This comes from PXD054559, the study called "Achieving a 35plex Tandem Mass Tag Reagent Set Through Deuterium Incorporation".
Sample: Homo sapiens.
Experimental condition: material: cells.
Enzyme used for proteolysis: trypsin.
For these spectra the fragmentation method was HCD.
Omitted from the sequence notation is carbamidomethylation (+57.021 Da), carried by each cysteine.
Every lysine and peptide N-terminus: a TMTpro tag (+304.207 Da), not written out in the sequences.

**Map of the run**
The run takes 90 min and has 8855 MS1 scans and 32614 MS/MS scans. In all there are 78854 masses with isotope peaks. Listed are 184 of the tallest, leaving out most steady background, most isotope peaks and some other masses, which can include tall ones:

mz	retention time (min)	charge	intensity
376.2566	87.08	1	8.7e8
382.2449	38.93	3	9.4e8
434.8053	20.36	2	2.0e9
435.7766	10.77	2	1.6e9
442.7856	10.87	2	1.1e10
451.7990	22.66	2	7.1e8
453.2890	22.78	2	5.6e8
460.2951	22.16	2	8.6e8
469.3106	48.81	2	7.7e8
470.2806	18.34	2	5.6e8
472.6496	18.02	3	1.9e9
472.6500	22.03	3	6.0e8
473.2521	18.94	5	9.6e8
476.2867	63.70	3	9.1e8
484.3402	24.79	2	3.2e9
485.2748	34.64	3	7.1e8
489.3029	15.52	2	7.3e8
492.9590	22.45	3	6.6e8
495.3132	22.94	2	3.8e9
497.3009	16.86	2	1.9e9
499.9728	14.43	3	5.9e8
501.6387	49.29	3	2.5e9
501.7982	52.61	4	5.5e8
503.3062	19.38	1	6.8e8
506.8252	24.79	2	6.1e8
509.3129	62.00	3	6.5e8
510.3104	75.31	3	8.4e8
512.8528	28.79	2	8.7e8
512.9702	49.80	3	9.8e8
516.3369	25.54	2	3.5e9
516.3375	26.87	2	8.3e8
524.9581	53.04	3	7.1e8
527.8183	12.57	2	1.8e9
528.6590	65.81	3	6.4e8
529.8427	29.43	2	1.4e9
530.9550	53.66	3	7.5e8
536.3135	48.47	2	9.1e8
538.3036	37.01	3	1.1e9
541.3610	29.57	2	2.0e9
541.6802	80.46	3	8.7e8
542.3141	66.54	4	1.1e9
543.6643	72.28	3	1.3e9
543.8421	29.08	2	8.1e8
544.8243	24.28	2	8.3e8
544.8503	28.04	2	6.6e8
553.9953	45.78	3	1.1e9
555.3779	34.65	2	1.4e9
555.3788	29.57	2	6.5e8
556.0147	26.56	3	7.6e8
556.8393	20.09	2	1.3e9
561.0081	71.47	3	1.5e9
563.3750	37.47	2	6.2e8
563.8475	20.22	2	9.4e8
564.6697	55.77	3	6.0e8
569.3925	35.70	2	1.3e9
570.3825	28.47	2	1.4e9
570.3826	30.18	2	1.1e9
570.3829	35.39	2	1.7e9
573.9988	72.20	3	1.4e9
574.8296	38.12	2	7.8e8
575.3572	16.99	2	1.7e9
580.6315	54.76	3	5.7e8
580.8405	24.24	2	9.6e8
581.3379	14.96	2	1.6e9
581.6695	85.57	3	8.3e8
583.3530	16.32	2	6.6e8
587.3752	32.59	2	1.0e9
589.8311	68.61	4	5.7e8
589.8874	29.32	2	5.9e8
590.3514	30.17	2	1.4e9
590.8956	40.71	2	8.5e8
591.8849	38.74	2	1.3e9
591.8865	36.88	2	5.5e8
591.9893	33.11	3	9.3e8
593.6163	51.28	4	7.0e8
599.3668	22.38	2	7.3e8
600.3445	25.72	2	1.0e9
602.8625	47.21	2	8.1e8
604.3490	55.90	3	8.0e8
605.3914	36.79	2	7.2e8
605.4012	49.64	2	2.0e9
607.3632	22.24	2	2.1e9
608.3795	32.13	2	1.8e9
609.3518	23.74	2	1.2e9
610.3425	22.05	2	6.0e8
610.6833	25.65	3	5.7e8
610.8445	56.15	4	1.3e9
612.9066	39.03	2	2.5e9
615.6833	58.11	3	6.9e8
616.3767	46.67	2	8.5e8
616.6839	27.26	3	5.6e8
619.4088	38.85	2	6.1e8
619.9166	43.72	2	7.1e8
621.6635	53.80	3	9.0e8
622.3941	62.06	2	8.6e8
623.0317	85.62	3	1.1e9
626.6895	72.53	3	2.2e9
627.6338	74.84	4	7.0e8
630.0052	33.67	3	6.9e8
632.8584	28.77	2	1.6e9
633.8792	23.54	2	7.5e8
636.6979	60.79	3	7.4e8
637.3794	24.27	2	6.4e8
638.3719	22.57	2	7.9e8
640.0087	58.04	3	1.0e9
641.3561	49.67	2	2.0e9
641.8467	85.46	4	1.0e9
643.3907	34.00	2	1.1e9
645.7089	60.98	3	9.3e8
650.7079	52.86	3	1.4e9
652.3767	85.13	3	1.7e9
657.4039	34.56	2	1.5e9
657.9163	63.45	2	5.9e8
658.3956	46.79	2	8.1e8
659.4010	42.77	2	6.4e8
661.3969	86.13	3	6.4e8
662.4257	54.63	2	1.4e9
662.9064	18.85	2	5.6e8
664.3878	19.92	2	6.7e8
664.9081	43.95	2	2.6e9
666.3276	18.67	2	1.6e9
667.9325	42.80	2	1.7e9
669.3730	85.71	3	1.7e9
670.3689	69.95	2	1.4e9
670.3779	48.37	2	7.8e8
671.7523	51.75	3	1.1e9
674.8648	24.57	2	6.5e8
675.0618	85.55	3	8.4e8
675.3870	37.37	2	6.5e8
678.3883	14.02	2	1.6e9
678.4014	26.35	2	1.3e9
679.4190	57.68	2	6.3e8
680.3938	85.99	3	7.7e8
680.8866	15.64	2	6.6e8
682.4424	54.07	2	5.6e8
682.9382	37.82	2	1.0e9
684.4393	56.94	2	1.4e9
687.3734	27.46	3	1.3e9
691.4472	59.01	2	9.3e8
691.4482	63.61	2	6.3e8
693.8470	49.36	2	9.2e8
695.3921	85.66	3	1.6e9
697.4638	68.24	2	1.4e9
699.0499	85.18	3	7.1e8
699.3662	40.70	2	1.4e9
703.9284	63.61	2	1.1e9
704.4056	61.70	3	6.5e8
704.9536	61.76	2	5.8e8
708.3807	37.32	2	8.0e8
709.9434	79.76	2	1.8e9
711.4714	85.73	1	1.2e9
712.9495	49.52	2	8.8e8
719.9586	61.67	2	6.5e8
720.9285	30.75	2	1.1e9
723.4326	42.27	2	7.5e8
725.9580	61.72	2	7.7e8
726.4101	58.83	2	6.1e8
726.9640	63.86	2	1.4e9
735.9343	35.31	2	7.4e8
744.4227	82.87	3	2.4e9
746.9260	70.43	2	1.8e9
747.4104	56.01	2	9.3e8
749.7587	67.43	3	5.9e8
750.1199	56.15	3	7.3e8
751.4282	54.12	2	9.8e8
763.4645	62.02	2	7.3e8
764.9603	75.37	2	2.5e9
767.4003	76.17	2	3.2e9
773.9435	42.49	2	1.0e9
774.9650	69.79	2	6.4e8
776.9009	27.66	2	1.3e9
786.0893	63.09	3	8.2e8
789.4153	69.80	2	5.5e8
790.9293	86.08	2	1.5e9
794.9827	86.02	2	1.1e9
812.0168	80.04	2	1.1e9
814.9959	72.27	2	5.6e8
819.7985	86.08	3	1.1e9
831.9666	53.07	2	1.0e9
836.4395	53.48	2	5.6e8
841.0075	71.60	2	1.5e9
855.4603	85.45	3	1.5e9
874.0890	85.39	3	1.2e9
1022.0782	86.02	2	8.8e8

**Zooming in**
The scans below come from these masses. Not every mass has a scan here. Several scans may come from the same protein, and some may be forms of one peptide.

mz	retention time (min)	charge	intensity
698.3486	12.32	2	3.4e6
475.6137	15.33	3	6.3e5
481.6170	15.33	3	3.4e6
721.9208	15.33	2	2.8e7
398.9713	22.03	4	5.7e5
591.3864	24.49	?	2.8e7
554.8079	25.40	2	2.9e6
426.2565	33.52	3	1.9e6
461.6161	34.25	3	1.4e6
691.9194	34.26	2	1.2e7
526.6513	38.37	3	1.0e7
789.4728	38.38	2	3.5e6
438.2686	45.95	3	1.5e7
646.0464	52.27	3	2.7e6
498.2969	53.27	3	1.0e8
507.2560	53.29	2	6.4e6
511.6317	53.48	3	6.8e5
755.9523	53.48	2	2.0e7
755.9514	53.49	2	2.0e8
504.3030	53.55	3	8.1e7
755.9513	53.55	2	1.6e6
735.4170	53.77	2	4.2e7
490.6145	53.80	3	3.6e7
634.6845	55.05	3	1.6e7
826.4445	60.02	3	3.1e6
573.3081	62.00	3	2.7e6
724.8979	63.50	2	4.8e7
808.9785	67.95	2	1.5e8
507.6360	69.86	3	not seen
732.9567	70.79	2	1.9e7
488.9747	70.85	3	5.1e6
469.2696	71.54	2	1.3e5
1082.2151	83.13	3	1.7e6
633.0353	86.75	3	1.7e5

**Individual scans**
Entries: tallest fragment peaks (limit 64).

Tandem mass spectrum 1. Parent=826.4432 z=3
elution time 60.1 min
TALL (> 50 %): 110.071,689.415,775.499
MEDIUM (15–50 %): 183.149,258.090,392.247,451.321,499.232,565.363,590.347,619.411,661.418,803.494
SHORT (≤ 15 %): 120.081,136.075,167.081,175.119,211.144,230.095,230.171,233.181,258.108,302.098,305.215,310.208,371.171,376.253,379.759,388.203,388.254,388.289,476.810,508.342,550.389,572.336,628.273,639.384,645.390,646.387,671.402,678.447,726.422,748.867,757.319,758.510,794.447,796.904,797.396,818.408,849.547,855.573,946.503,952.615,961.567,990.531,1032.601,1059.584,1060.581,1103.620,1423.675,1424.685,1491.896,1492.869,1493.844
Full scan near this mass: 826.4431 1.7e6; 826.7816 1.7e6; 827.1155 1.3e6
Fragment annotation:
451.321  y1
508.342  y2
565.363  y3
678.447  y4
775.499  y5
388.254  y5(2+)
961.567  y7
1032.601  y8
392.247  b1
590.347  b3
689.415  b4
946.503  b6
1059.584  b7
661.418  y4-NH3
572.336  b3-H2O
671.402  b4-H2O
183.149  int PL-CO
211.144  int PL
230.095  int PC-CO
258.090  int PC
258.108  int QE
499.232  int PCLQ
628.273  int PCLQE
757.319  int PCLQEE
305.215  whole tag
1060.581  b7 13C
Interpretation: SPTVPCLQEEAGEPLGGK (99%)
Source protein: Pleckstrin homology domain-containing family G member 3 (PLEKHG3, A1L390)

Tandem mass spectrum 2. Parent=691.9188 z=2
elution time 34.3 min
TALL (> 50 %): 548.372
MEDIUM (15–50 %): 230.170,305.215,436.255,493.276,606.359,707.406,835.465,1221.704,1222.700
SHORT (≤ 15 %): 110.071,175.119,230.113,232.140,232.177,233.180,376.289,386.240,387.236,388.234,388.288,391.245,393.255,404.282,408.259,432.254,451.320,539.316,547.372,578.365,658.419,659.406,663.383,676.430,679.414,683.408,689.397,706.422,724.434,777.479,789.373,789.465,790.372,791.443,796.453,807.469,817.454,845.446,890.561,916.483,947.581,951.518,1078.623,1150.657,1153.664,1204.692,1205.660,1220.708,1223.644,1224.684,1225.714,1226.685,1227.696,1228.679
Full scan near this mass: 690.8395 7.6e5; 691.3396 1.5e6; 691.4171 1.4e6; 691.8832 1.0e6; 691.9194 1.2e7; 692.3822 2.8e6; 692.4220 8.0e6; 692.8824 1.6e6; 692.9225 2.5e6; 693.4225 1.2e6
Fragment annotation:
451.320  y1
548.372  y2
676.430  y3
777.479  y4
890.561  y5
947.581  y6
436.255  b1
493.276  b2
606.359  b3
707.406  b4
835.465  b5
658.419  y3-H2O
659.406  y3-NH3
689.397  b4-H2O
817.454  b5-H2O
408.259  a1
578.365  a3
679.414  a4
807.469  a5
683.408  precursor-NH3(2+)
230.113  int TQ
305.215  whole tag
Interpretation: MGLTQPK (99%)
Source protein: ATPase family gene 2 protein homolog B (AFG2B, Q9BVQ7)

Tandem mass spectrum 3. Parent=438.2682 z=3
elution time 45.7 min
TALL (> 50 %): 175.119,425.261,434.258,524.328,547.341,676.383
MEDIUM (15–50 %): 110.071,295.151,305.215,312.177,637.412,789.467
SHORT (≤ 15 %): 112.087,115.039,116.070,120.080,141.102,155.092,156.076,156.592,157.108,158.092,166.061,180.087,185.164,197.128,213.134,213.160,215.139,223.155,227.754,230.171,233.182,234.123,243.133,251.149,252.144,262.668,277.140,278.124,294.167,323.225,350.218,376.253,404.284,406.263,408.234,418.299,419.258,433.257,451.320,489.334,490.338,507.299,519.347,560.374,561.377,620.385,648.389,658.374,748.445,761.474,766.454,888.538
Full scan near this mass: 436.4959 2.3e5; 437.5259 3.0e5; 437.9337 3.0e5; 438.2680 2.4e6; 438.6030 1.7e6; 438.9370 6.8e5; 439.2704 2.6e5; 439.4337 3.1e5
Fragment annotation:
175.119  y1
312.177  y2
156.592  y2(2+)
425.261  y3
213.134  y3(2+)
524.328  y4
262.668  y4(2+)
637.412  y5
766.454  y6
434.258  b1
547.341  b2
676.383  b3
789.467  b4
888.538  b5
157.108  y1-H2O
158.092  y1-NH3
294.167  y2-H2O
295.151  y2-NH3
408.234  y3-NH3
507.299  y4-NH3
620.385  y5-NH3
748.445  y6-H2O
658.374  b3-H2O
406.263  a1
519.347  a2
648.389  a3
761.474  a4
185.164  int LV-CO
213.160  int LV
215.139  int IE-CO
223.155  int IH-CO
243.133  int IE
251.149  int IH
350.218  int VIH
110.071  immonium H
112.087  immonium R-NH3
305.215  whole tag
Interpretation: EIELVIHR (99%)
Source protein: Centrosomal protein of 131 kDa (CEP131, Q9UPN4)

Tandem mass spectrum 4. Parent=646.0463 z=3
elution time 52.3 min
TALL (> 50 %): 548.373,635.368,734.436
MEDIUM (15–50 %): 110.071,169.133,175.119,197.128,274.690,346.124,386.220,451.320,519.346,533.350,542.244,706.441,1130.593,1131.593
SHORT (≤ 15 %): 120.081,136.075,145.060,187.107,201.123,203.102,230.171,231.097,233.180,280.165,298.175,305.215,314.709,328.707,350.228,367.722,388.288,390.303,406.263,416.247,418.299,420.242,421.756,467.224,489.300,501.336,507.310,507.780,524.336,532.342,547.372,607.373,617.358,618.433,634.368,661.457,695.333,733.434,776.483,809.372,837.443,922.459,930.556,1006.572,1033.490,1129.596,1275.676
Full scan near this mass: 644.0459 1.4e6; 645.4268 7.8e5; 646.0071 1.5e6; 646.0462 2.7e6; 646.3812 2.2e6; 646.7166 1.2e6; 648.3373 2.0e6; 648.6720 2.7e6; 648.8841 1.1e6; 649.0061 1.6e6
Fragment annotation:
451.320  y1
548.373  y2
274.690  y2(2+)
661.457  y3
776.483  y4
1006.572  y6
406.263  b1
507.310  b2
635.368  b3
734.436  b4
930.556  b6
1275.676  b9
489.300  b2-H2O
617.358  b3-H2O
607.373  a3
706.441  a4
169.133  int VP-CO
197.128  int VP
201.123  int VT
203.102  int TE-CO
231.097  int TE
280.165  int PVT-H2O
298.175  int PVT
346.124  int TED
542.244  int PVTED
305.215  whole tag
Interpretation: TTQVPVTEDLPK (99%)
Source protein: PR domain zinc finger protein 2 (PRDM2, Q13029)

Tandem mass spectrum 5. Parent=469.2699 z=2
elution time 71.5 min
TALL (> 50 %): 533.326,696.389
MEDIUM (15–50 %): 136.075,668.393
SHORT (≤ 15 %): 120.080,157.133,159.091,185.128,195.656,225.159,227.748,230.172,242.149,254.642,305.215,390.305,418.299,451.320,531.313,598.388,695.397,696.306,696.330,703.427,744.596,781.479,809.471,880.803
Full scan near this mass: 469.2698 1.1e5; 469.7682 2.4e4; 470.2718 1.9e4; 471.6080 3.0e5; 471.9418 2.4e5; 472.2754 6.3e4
Fragment annotation: none
Interpretation: unassigned

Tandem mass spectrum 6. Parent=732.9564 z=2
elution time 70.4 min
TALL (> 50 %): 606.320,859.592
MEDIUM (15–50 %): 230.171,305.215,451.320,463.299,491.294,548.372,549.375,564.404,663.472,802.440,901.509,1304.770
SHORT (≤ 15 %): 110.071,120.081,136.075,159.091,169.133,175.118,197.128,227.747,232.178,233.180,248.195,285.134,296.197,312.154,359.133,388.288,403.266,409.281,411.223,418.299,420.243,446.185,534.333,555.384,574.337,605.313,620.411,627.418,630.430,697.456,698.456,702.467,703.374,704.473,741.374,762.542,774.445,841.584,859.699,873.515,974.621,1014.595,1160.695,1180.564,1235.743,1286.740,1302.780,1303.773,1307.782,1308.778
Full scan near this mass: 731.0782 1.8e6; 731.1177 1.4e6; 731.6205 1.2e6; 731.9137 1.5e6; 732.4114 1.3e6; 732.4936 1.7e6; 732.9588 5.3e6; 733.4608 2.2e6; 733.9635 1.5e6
Fragment annotation:
451.320  y1
564.404  y2
663.472  y3
762.542  y4
859.592  y5
974.621  y6
491.294  b1
606.320  b2
703.374  b3
802.440  b4
901.509  b5
1014.595  b6
463.299  a1
774.445  a4
873.515  a5
169.133  int PV-CO
197.128  int PV
296.197  int PVV
312.154  int DPV
409.281  int PVVL
411.223  int DPVV
159.091  immonium W
305.215  whole tag
Interpretation: WDPVVLK (99%)
Source protein: U3 small nucleolar RNA-associated protein 14 homolog A (UTP14A, Q9BVJ6)

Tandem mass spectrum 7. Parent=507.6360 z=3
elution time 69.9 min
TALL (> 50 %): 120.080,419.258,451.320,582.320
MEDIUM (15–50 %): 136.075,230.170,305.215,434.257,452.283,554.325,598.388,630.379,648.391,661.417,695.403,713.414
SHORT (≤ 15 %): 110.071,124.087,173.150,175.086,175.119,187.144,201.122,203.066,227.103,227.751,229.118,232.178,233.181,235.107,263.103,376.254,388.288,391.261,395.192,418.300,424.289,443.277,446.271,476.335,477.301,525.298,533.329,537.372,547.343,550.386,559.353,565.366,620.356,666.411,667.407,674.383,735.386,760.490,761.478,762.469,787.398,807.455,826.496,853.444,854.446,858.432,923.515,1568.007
Fragment annotation:
451.320  y1
598.388  y2
713.414  y3
826.496  y4
419.258  b1
582.320  b2
695.403  b3
923.515  b5
391.261  a1
554.325  a2
667.407  a3
201.122  int ID-CO
229.118  int ID
235.107  int DF-CO
263.103  int DF
120.080  immonium F
136.075  immonium Y
305.215  whole tag
Interpretation: NYLIDFK (99%)
Source protein: Testis-expressed protein 10 (TEX10, Q9NXF1)

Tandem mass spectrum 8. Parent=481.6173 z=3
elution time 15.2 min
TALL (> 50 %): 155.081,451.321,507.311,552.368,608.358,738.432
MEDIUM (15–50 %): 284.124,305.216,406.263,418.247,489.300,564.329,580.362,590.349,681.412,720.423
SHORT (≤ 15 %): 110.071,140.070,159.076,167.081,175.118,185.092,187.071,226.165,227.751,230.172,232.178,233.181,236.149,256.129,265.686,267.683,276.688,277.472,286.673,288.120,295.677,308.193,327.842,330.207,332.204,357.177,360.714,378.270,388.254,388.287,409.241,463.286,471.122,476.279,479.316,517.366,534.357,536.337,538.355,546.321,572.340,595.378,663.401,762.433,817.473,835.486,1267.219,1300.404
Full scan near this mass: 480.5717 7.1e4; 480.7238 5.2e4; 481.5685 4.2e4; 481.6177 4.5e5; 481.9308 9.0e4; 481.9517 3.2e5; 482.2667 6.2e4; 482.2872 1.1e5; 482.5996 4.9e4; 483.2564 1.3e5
Fragment annotation:
451.321  y1
226.165  y1(2+)
552.368  y2
276.688  y2(2+)
681.412  y3
738.432  y4
835.486  y5
418.247  y5(2+)
406.263  b1
507.311  b2
608.358  b3
762.433  b5
534.357  y2-H2O
267.683  y2-H2O(2+)
663.401  y3-H2O
332.204  y3-H2O(2+)
720.423  y4-H2O
360.714  y4-H2O(2+)
817.473  y5-H2O
409.241  y5-H2O(2+)
489.300  b2-H2O
590.349  b3-H2O
378.270  a1
479.316  a2
580.362  a3
155.081  int PG
159.076  int GE-CO
187.071  int GE
256.129  int TPG
284.124  int PGE
288.120  int GET
357.177  int TTPG
305.216  whole tag
Interpretation: TTTPGETK (99%)
Source protein: Armadillo repeat-containing protein 1 (ARMC1, Q9NVT9)

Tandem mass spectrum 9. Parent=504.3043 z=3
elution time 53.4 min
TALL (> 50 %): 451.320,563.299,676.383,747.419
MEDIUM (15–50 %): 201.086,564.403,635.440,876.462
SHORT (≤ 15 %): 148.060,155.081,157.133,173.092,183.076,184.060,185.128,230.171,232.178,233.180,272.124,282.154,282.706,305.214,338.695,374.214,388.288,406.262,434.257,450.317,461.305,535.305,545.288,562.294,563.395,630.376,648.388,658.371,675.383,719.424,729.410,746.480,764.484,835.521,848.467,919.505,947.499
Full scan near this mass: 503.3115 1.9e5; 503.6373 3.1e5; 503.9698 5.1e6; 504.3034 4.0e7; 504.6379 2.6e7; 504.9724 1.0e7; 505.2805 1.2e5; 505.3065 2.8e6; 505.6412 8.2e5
Fragment annotation:
451.320  y1
564.403  y2
282.706  y2(2+)
635.440  y3
764.484  y4
835.521  y5
434.257  b1
563.299  b2
676.383  b3
747.419  b4
876.462  b5
947.499  b6
545.288  b2-H2O
658.371  b3-H2O
729.410  b4-H2O
406.262  a1
535.305  a2
648.388  a3
719.424  a4
848.467  a5
919.505  a6
157.133  int LA-CO
173.092  int AE-CO
183.076  int AE-H2O
185.128  int LA
201.086  int AE
272.124  int AEA
305.214  whole tag
Interpretation: EELAEALK (99%)
Source protein: DNA replication licensing factor MCM4 (MCM4, P33991)

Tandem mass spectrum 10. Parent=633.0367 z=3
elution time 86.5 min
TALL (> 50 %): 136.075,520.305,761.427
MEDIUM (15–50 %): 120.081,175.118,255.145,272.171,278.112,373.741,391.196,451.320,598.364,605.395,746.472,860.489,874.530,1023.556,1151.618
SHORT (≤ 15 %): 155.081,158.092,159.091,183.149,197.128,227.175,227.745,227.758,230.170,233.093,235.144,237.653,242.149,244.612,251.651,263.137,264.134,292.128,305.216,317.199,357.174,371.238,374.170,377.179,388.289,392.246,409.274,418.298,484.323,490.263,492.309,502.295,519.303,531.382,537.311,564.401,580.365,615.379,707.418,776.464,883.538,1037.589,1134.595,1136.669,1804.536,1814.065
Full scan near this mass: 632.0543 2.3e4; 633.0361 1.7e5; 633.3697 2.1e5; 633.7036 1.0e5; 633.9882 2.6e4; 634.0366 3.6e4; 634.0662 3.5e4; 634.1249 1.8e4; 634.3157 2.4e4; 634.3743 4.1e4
Fragment annotation:
175.118  y1
272.171  y2
371.238  y3
484.323  y4
598.364  y5
761.427  y6
860.489  y7
1023.556  y8
1151.618  y9
392.246  b1
520.305  b2
746.472  b4
874.530  b5
1037.589  b6
1136.669  b7
158.092  y1-NH3
255.145  y2-NH3
1134.595  y9-NH3
502.295  b2-H2O
615.379  b3-H2O
492.309  a2
605.395  a3
197.128  int VP
227.175  int LL
235.144  int YV-CO
242.149  int QL
263.137  int YV
264.134  int QY-CO
278.112  int YN
292.128  int QY
377.179  int VYN
391.196  int QYV
490.263  int VYNL
136.075  immonium Y
305.216  whole tag
Interpretation: SQLLQYVYNLVPR (99%)
Source protein: DNA replication licensing factor MCM4 (MCM4, P33991)

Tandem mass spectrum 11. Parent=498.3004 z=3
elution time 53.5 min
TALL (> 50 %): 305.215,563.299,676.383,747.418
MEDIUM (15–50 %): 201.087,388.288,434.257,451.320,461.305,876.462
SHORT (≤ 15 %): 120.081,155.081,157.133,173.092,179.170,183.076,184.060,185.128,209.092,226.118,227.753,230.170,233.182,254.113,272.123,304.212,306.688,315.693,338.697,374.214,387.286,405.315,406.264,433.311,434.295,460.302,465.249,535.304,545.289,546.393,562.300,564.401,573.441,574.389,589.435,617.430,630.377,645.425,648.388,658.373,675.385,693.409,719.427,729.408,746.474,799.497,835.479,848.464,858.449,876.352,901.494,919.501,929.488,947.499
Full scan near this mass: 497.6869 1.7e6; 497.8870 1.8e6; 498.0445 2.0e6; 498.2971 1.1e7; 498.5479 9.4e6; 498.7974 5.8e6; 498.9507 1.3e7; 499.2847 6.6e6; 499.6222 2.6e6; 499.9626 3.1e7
Fragment annotation: none
Interpretation: unknown

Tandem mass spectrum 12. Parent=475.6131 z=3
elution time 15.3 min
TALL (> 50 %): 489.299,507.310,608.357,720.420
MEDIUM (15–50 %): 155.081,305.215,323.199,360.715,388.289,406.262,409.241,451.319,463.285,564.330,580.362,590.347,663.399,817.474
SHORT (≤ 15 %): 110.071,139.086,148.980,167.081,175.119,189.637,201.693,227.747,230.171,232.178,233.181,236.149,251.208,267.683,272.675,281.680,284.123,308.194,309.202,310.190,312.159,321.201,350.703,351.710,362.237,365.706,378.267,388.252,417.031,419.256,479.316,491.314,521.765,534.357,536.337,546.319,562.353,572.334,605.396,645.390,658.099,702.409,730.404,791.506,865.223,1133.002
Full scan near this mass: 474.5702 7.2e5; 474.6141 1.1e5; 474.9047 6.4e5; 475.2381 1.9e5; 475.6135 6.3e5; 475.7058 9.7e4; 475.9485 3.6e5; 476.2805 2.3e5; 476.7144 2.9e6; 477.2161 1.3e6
Against scan 8, this peptide measures about 18.01 Da lighter. The peaks in common include scan 8's b1, b2, b3 and y1. Shifted by that mass, divided by the ion's charge: scan 8's y2 to 534.357, y2(2+) to 267.683, y3 to 663.399, y4 to 720.420, y5 to 817.474.
Fragment annotation:
451.319  y1
534.357  y2
267.683  y2(2+)
663.399  y3
720.420  y4
360.715  y4(2+)
817.474  y5
409.241  y5(2+)
406.262  b1
507.310  b2
608.357  b3
645.390  y3-H2O
323.199  y3-H2O(2+)
702.409  y4-H2O
351.710  y4-H2O(2+)
489.299  b2-H2O
590.347  b3-H2O
378.267  a1
479.316  a2
580.362  a3
155.081  int PG
284.123  int PGE
305.215  whole tag
Interpretation: TTTPGET(-18.01)K (85%) / something unlisted (15%)
Source protein: Armadillo repeat-containing protein 1 (ARMC1, Q9NVT9)

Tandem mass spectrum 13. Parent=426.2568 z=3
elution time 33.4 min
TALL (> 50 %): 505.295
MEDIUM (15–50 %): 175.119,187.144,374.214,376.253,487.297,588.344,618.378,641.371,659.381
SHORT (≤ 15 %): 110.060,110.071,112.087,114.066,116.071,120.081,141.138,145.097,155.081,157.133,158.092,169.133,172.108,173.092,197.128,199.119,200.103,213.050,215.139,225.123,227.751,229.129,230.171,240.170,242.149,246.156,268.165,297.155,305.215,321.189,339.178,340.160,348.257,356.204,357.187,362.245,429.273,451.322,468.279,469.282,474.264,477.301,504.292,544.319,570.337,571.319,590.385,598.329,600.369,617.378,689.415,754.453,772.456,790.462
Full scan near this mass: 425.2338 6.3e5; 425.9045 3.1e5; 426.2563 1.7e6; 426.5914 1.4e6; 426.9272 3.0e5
Fragment annotation:
175.119  y1
246.156  y2
374.214  y3
487.297  y4
588.344  y5
659.381  y6
376.253  b1
505.295  b2
618.378  b3
689.415  b4
790.462  b5
158.092  y1-NH3
229.129  y2-NH3
356.204  y3-H2O
357.187  y3-NH3
570.337  y5-H2O
571.319  y5-NH3
641.371  y6-H2O
321.189  y6-H2O(2+)
754.453  y7-H2O
600.369  b3-H2O
348.257  a1
477.301  a2
590.385  a3
145.097  int AT-CO
155.081  int AT-H2O
172.108  int QA-CO
173.092  int AT
187.144  int TL-CO
197.128  int TL-H2O
200.103  int QA
215.139  int TL
242.149  int LQ
112.087  immonium R-NH3
305.215  whole tag
Interpretation: AELATLQAR (99%)
Source protein: Centrosomal protein of 131 kDa (CEP131, Q9UPN4)

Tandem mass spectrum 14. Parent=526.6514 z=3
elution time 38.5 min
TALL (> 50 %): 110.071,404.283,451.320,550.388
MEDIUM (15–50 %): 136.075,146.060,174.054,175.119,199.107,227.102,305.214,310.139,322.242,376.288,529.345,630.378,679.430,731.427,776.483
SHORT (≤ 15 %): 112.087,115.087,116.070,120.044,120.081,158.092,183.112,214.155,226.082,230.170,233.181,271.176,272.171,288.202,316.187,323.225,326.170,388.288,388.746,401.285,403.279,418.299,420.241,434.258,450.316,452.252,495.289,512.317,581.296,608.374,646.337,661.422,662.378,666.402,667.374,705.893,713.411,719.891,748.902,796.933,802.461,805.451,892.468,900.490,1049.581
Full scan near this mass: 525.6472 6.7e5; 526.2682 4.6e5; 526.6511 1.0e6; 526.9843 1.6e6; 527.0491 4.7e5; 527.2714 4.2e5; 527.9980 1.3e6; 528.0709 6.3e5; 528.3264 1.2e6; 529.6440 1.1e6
Fragment annotation:
451.320  y1
550.388  y2
679.430  y3
776.483  y4
388.746  y4(2+)
404.283  b1
630.378  b3
731.427  b4
802.461  b5
661.422  y3-H2O
713.411  b4-H2O
376.288  a1
199.107  int PE-CO
227.102  int PE
326.170  int PEV
305.214  whole tag
Interpretation: VPETAPEVK (99%)
Source protein: E3 ubiquitin-protein ligase UBR3 (UBR3, Q6ZT12)

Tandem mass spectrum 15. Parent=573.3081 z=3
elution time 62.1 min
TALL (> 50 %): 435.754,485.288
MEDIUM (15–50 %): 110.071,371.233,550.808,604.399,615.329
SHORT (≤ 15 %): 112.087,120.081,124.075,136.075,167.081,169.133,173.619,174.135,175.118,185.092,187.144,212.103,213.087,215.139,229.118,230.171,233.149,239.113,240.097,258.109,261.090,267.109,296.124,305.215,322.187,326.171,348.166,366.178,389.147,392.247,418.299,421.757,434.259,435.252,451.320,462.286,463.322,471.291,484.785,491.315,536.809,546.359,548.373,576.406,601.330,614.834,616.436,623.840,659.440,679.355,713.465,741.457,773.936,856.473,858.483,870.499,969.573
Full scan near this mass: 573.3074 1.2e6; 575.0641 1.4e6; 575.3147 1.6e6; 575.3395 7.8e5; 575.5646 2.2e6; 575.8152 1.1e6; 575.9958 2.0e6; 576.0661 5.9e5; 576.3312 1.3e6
Fragment annotation:
233.149  y2
392.247  b1
491.315  b2
604.399  b3
741.457  b4
371.233  b4(2+)
870.499  b5
435.754  b5(2+)
969.573  b6
485.288  b6(2+)
550.808  b7(2+)
615.329  b8(2+)
679.355  b9(2+)
215.139  y2-H2O
463.322  a2
576.406  a3
713.465  a4
229.118  int EV
239.113  int HE-CO
240.097  int EQ-H2O
258.109  int EQ
261.090  int ME
267.109  int HE
348.166  int HEV-H2O
366.178  int HEV
389.147  int MEQ
110.071  immonium H
305.215  whole tag
Interpretation: SVLHEVMEQQTL (99%)
Source protein: DNA replication licensing factor MCM4 (MCM4, P33991)

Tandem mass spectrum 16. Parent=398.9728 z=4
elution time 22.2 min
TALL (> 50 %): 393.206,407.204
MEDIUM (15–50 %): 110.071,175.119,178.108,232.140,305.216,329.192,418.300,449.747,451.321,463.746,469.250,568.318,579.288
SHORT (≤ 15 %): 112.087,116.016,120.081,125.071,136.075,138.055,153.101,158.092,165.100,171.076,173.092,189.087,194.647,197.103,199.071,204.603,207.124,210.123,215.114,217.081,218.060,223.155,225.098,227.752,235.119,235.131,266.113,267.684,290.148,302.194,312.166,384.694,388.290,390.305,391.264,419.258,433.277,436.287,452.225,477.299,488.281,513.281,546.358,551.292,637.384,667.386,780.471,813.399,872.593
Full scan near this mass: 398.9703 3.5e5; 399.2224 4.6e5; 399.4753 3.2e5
Fragment annotation:
175.119  y1
232.140  y2
329.192  y3
165.100  y3(2+)
469.250  y5
235.131  y5(2+)
568.318  y6
667.386  y7
780.471  y8
419.258  b1
579.288  b2
813.399  b4
407.204  b4(2+)
463.746  b5(2+)
513.281  b6(2+)
158.092  y1-NH3
215.114  y2-NH3
312.166  y3-NH3
452.225  y5-NH3
391.264  a1
551.292  a2
207.124  int PH-CO
235.119  int PH
110.071  immonium H
112.087  immonium R-NH3
305.216  whole tag
Interpretation: NCPHIVVGT(-18.01)PGR (90%)
Source protein: Spliceosome RNA helicase DDX39B (DDX39B, Q13838)

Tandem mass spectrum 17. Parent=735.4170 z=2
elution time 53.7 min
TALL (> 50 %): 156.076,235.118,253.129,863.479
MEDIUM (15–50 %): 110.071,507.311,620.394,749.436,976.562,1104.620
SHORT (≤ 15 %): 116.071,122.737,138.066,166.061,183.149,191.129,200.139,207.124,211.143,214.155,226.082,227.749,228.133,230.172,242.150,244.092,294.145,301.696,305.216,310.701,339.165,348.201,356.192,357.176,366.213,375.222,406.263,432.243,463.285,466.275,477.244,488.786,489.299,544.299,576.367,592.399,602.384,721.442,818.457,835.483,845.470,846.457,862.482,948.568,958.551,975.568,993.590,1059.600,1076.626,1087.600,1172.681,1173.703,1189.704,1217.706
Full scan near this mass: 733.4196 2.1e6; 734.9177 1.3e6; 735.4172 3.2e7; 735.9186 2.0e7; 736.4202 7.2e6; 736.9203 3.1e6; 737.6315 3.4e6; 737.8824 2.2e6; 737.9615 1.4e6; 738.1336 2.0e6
Fragment annotation:
156.076  y1
253.129  y2
366.213  y3
406.263  b1
507.311  b2
620.394  b3
749.436  b4
863.479  b5
976.562  b6
1104.620  b7
1217.706  b8
138.066  y1-H2O
235.118  y2-H2O
348.201  y3-H2O
477.244  y4-NH3
489.299  b2-H2O
602.384  b3-H2O
845.470  b5-H2O
846.457  b5-NH3
958.551  b6-H2O
1087.600  b7-NH3
592.399  a3
721.442  a4
835.483  a5
948.568  a6
1076.626  a7
1189.704  a8
183.149  int LP-CO
200.139  int NI-CO
211.143  int LP
214.155  int IQ-CO
226.082  int EN-H2O
228.133  int NI
242.150  int IQ
244.092  int EN
339.165  int IEN-H2O
356.192  int NIQ
357.176  int IEN
110.071  immonium H
305.216  whole tag
Interpretation: TTIENIQLPH (99%)
Source protein: DNA replication licensing factor MCM4 (MCM4, P33991)

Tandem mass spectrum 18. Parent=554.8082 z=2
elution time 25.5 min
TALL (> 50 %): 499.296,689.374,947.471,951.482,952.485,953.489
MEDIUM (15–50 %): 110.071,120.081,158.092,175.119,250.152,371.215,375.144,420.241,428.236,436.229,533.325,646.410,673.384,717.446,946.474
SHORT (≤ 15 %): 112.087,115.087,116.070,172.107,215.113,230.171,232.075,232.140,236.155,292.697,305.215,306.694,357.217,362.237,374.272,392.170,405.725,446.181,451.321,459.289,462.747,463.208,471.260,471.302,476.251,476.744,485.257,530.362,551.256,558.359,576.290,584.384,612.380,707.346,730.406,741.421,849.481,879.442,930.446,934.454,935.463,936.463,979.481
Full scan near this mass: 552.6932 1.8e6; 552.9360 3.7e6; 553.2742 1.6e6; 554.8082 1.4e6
Fragment annotation:
175.119  y1
232.140  y2
392.170  y3
463.208  y4
576.290  y5
689.374  y6
420.241  b1
533.325  b2
646.410  b3
717.446  b4
158.092  y1-NH3
215.113  y2-NH3
375.144  y3-NH3
446.181  y4-NH3
112.087  immonium R-NH3
305.215  whole tag
Interpretation: DILACGR (99%)
Source protein: Tight junction protein 2 (TJP2, Q9UDY2)

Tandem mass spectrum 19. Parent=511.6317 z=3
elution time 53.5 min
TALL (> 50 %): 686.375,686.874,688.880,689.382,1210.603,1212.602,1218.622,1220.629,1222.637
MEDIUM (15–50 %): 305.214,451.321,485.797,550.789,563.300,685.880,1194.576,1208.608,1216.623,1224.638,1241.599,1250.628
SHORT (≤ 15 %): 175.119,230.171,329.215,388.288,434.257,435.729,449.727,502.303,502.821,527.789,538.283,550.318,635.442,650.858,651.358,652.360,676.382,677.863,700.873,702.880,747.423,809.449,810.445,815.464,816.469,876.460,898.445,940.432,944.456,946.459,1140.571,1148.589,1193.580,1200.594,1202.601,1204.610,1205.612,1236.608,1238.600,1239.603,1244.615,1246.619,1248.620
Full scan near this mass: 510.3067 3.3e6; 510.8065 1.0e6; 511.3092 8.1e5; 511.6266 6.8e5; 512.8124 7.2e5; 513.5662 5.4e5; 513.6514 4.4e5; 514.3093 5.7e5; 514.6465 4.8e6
Fragment annotation:
451.321  y1
635.442  y3
485.797  y6(2+)
550.318  y7(2+)
434.257  b1
563.300  b2
676.382  b3
747.423  b4
898.445  b5
305.214  whole tag
Interpretation: EELAEALK plus a sodium ion in place of a proton (+21.982 Da), site not determined (40%) / something unlisted (60%)
Source protein: DNA replication licensing factor MCM4 (MCM4, P33991), if the peptide is right

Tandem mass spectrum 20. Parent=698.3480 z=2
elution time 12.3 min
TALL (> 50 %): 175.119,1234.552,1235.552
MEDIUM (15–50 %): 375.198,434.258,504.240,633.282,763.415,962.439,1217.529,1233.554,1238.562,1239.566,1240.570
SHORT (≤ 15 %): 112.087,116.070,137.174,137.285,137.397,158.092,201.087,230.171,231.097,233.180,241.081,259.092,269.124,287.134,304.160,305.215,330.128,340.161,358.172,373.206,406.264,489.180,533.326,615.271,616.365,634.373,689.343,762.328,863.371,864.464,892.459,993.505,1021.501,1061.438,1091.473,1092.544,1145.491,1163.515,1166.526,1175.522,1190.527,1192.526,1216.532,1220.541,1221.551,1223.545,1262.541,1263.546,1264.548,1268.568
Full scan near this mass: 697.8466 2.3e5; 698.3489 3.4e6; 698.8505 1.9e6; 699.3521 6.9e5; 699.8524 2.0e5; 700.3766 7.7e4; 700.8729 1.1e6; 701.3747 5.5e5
Fragment annotation:
175.119  y1
304.160  y2
375.198  y3
504.240  y4
633.282  y5
762.328  y6
863.371  y7
962.439  y8
434.258  b1
533.326  b2
634.373  b3
763.415  b4
892.459  b5
1021.501  b6
1092.544  b7
158.092  y1-NH3
287.134  y2-NH3
358.172  y3-NH3
615.271  y5-H2O
616.365  b3-H2O
406.264  a1
864.464  a5
993.505  a6
689.343  precursor-H2O(2+)
330.128  int EEA
489.180  int TEEE
112.087  immonium R-NH3
305.215  whole tag
Interpretation: EVTEEEAER (99%)
Source protein: Centrosomal protein of 131 kDa (CEP131, Q9UPN4)

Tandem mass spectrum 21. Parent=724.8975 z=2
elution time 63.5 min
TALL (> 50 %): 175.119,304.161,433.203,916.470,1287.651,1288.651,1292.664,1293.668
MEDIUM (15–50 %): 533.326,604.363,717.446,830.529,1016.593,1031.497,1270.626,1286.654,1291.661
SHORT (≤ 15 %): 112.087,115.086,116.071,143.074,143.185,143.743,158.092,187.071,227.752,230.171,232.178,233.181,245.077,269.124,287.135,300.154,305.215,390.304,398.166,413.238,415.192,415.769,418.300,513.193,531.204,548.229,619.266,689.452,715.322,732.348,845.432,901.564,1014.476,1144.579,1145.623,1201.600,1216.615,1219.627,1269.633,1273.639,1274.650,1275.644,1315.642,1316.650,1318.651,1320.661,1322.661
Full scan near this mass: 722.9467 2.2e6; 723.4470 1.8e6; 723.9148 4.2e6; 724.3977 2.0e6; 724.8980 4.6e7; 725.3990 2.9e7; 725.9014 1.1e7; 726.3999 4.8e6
Fragment annotation:
175.119  y1
304.161  y2
433.203  y3
548.229  y4
619.266  y5
732.348  y6
845.432  y7
916.470  y8
1031.497  y9
418.300  b1
533.326  b2
604.363  b3
717.446  b4
830.529  b5
901.564  b6
1016.593  b7
158.092  y1-NH3
287.135  y2-NH3
415.192  y3-H2O
531.204  y4-NH3
715.322  y6-NH3
1014.476  y9-NH3
390.304  a1
689.452  a4
187.071  int DA
245.077  int DE
300.154  int DAL
413.238  int DALL
112.087  immonium R-NH3
305.215  whole tag
Interpretation: LDALLADEER (99%)
Source protein: Tumor necrosis factor receptor type 1-associated DEATH domain protein (TRADD, Q15628)

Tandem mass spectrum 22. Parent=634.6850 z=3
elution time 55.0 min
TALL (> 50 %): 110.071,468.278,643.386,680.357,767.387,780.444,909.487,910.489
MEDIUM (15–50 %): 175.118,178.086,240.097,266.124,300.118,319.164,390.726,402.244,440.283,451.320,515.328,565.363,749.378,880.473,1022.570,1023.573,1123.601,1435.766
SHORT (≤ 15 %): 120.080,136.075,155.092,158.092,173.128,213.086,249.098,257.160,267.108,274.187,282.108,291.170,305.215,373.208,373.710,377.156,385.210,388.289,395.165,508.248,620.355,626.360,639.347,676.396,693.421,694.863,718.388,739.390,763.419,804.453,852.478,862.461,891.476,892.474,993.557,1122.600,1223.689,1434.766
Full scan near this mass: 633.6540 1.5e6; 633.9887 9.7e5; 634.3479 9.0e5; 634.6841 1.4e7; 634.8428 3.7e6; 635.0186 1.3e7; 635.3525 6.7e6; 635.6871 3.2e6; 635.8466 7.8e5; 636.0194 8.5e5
Fragment annotation:
175.118  y1
274.187  y2
402.244  y3
515.328  y4
643.386  y5
780.444  y6
390.726  y6(2+)
909.487  y7
1022.570  y8
1434.766  y12
468.278  b1
680.357  b3
767.387  b4
880.473  b5
993.557  b6
1122.600  b7
158.092  y1-NH3
257.160  y2-NH3
626.360  y5-NH3
763.419  y6-NH3
891.476  y7-H2O
749.378  b4-H2O
862.461  b5-H2O
440.283  a1
739.390  a4
852.478  a5
213.086  int PD
249.098  int EH-H2O
266.124  int HQ
267.108  int EH
282.108  int PDS-H2O
300.118  int PDS
377.156  int EHQ-H2O
395.165  int EHQ
508.248  int LEHQ
110.071  immonium H
136.075  immonium Y
305.215  whole tag
910.489  y7 13C
1123.601  b7 13C
Interpretation: YPDSILEHQIQVR (99%)
Source protein: DNA replication licensing factor MCM4 (MCM4, P33991)

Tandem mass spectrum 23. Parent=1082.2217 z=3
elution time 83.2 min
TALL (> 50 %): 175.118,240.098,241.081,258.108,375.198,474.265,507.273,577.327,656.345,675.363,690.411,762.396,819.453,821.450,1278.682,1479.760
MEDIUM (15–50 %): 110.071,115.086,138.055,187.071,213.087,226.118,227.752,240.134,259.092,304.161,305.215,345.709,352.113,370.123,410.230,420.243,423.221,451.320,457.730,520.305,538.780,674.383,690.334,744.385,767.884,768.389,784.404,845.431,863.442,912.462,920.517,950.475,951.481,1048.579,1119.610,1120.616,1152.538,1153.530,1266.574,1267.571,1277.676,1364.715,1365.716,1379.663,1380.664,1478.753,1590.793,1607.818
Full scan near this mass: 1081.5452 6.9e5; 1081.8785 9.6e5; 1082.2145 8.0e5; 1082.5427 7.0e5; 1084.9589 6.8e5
Fragment annotation:
175.118  y1
304.161  y2
375.198  y3
474.265  y4
674.383  y6
821.450  y7
920.517  y8
1048.579  y9
1119.610  y10
1277.676  y12
1364.715  y13
1478.753  y14
420.243  b1
507.273  b2
675.363  b4
762.396  b5
863.442  b6
950.475  b7
1152.538  b9
1266.574  b10
1379.663  b11
744.385  b5-H2O
845.431  b6-H2O
305.215  whole tag
951.481  b7 13C
1120.616  y10 13C
1267.571  b10 13C
1278.682  y12 13C
1365.716  y13 13C
1380.664  b11 13C
1479.760  y14 13C
Interpretation: DSPASTSSDNLGSLQNSGTAQVFSLVAER picked at isotope +2 (80%) / DSPASTSSDNLGSLQN(+0.98)SGTAQVFSLVAER picked at isotope +1 (5%) / DSPASTSSDNLGSLQ(+0.98)NSGTAQVFSLVAER picked at isotope +1 (5%)
A deamidated peptide is hard to tell from a heavier isotope of the unmodified one.
Source protein: E3 ubiquitin-protein ligase UBR3 (UBR3, Q6ZT12)

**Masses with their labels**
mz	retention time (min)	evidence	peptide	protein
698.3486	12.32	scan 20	EVTEEEAER	CEP131
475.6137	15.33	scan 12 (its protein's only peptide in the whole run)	TTTPGET(-18.01)K	ARMC1 (rests on one peptide)
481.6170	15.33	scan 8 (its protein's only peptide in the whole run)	TTTPGETK	ARMC1 (rests on one peptide)
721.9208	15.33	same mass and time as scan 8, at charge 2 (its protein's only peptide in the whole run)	TTTPGETK	ARMC1 (rests on one peptide)
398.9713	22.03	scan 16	NCPHIVVGT(-18.01)PGR	DDX39B
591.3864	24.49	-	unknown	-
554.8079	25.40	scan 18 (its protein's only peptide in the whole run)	DILACGR	TJP2 (rests on one peptide)
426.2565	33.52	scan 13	AELATLQAR	CEP131
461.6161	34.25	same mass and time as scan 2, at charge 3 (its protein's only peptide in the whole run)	MGLTQPK	AFG2B (rests on one peptide)
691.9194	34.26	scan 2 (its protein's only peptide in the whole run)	MGLTQPK	AFG2B (rests on one peptide)
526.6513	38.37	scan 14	VPETAPEVK	UBR3
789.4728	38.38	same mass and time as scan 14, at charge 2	VPETAPEVK	UBR3
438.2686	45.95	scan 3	EIELVIHR	CEP131
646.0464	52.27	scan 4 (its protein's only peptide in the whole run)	TTQVPVTEDLPK	PRDM2 (rests on one peptide)
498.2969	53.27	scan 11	unknown	-
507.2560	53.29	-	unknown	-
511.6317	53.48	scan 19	EELAEALK with a sodium ion in place of a proton (+21.982 Da); the site is not settled (only a guess)	MCM4, if the peptide is right
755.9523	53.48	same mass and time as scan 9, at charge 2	EELAEALK	MCM4
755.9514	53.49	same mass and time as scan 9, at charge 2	EELAEALK	MCM4
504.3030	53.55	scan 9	EELAEALK	MCM4
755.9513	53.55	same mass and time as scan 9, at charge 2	EELAEALK	MCM4
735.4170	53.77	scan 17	TTIENIQLPH	MCM4
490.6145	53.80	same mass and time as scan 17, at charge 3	TTIENIQLPH	MCM4
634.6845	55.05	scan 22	YPDSILEHQIQVR	MCM4
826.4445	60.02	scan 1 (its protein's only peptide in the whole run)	SPTVPCLQEEAGEPLGGK	PLEKHG3 (rests on one peptide)
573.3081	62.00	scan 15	SVLHEVMEQQTL	MCM4
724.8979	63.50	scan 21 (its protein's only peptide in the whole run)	LDALLADEER	TRADD (rests on one peptide)
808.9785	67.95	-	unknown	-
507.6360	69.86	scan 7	NYLIDFK	TEX10
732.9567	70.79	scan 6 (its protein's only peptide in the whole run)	WDPVVLK	UTP14A (rests on one peptide)
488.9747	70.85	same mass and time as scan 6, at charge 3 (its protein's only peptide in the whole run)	WDPVVLK	UTP14A (rests on one peptide)
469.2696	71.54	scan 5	unknown	-
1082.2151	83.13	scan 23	DSPASTSSDNLGSLQNSGTAQVFSLVAER picked at isotope +2 (uncertain)	UBR3
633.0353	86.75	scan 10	SQLLQYVYNLVPR	MCM4

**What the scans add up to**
- Scans 3, 13 and 20: 3 peptides of Centrosomal protein of 131 kDa (CEP131, Q9UPN4). These scans cover residues 255-263, 899-906 and 1020-1028 of its 1083 residues.
- Scans 9, 10, 15, 17 and 22: 5 peptides of DNA replication licensing factor MCM4 (MCM4, P33991). These scans cover residues 249-261, 517-529, 585-596, 629-638 and 799-806 of its 863 residues. Scan 19 may belong here too.
- Scans 14 and 23: 2 peptides of E3 ubiquitin-protein ligase UBR3 (UBR3, Q6ZT12). These scans cover residues 1004-1012 and 1014-1042 of its 1888 residues.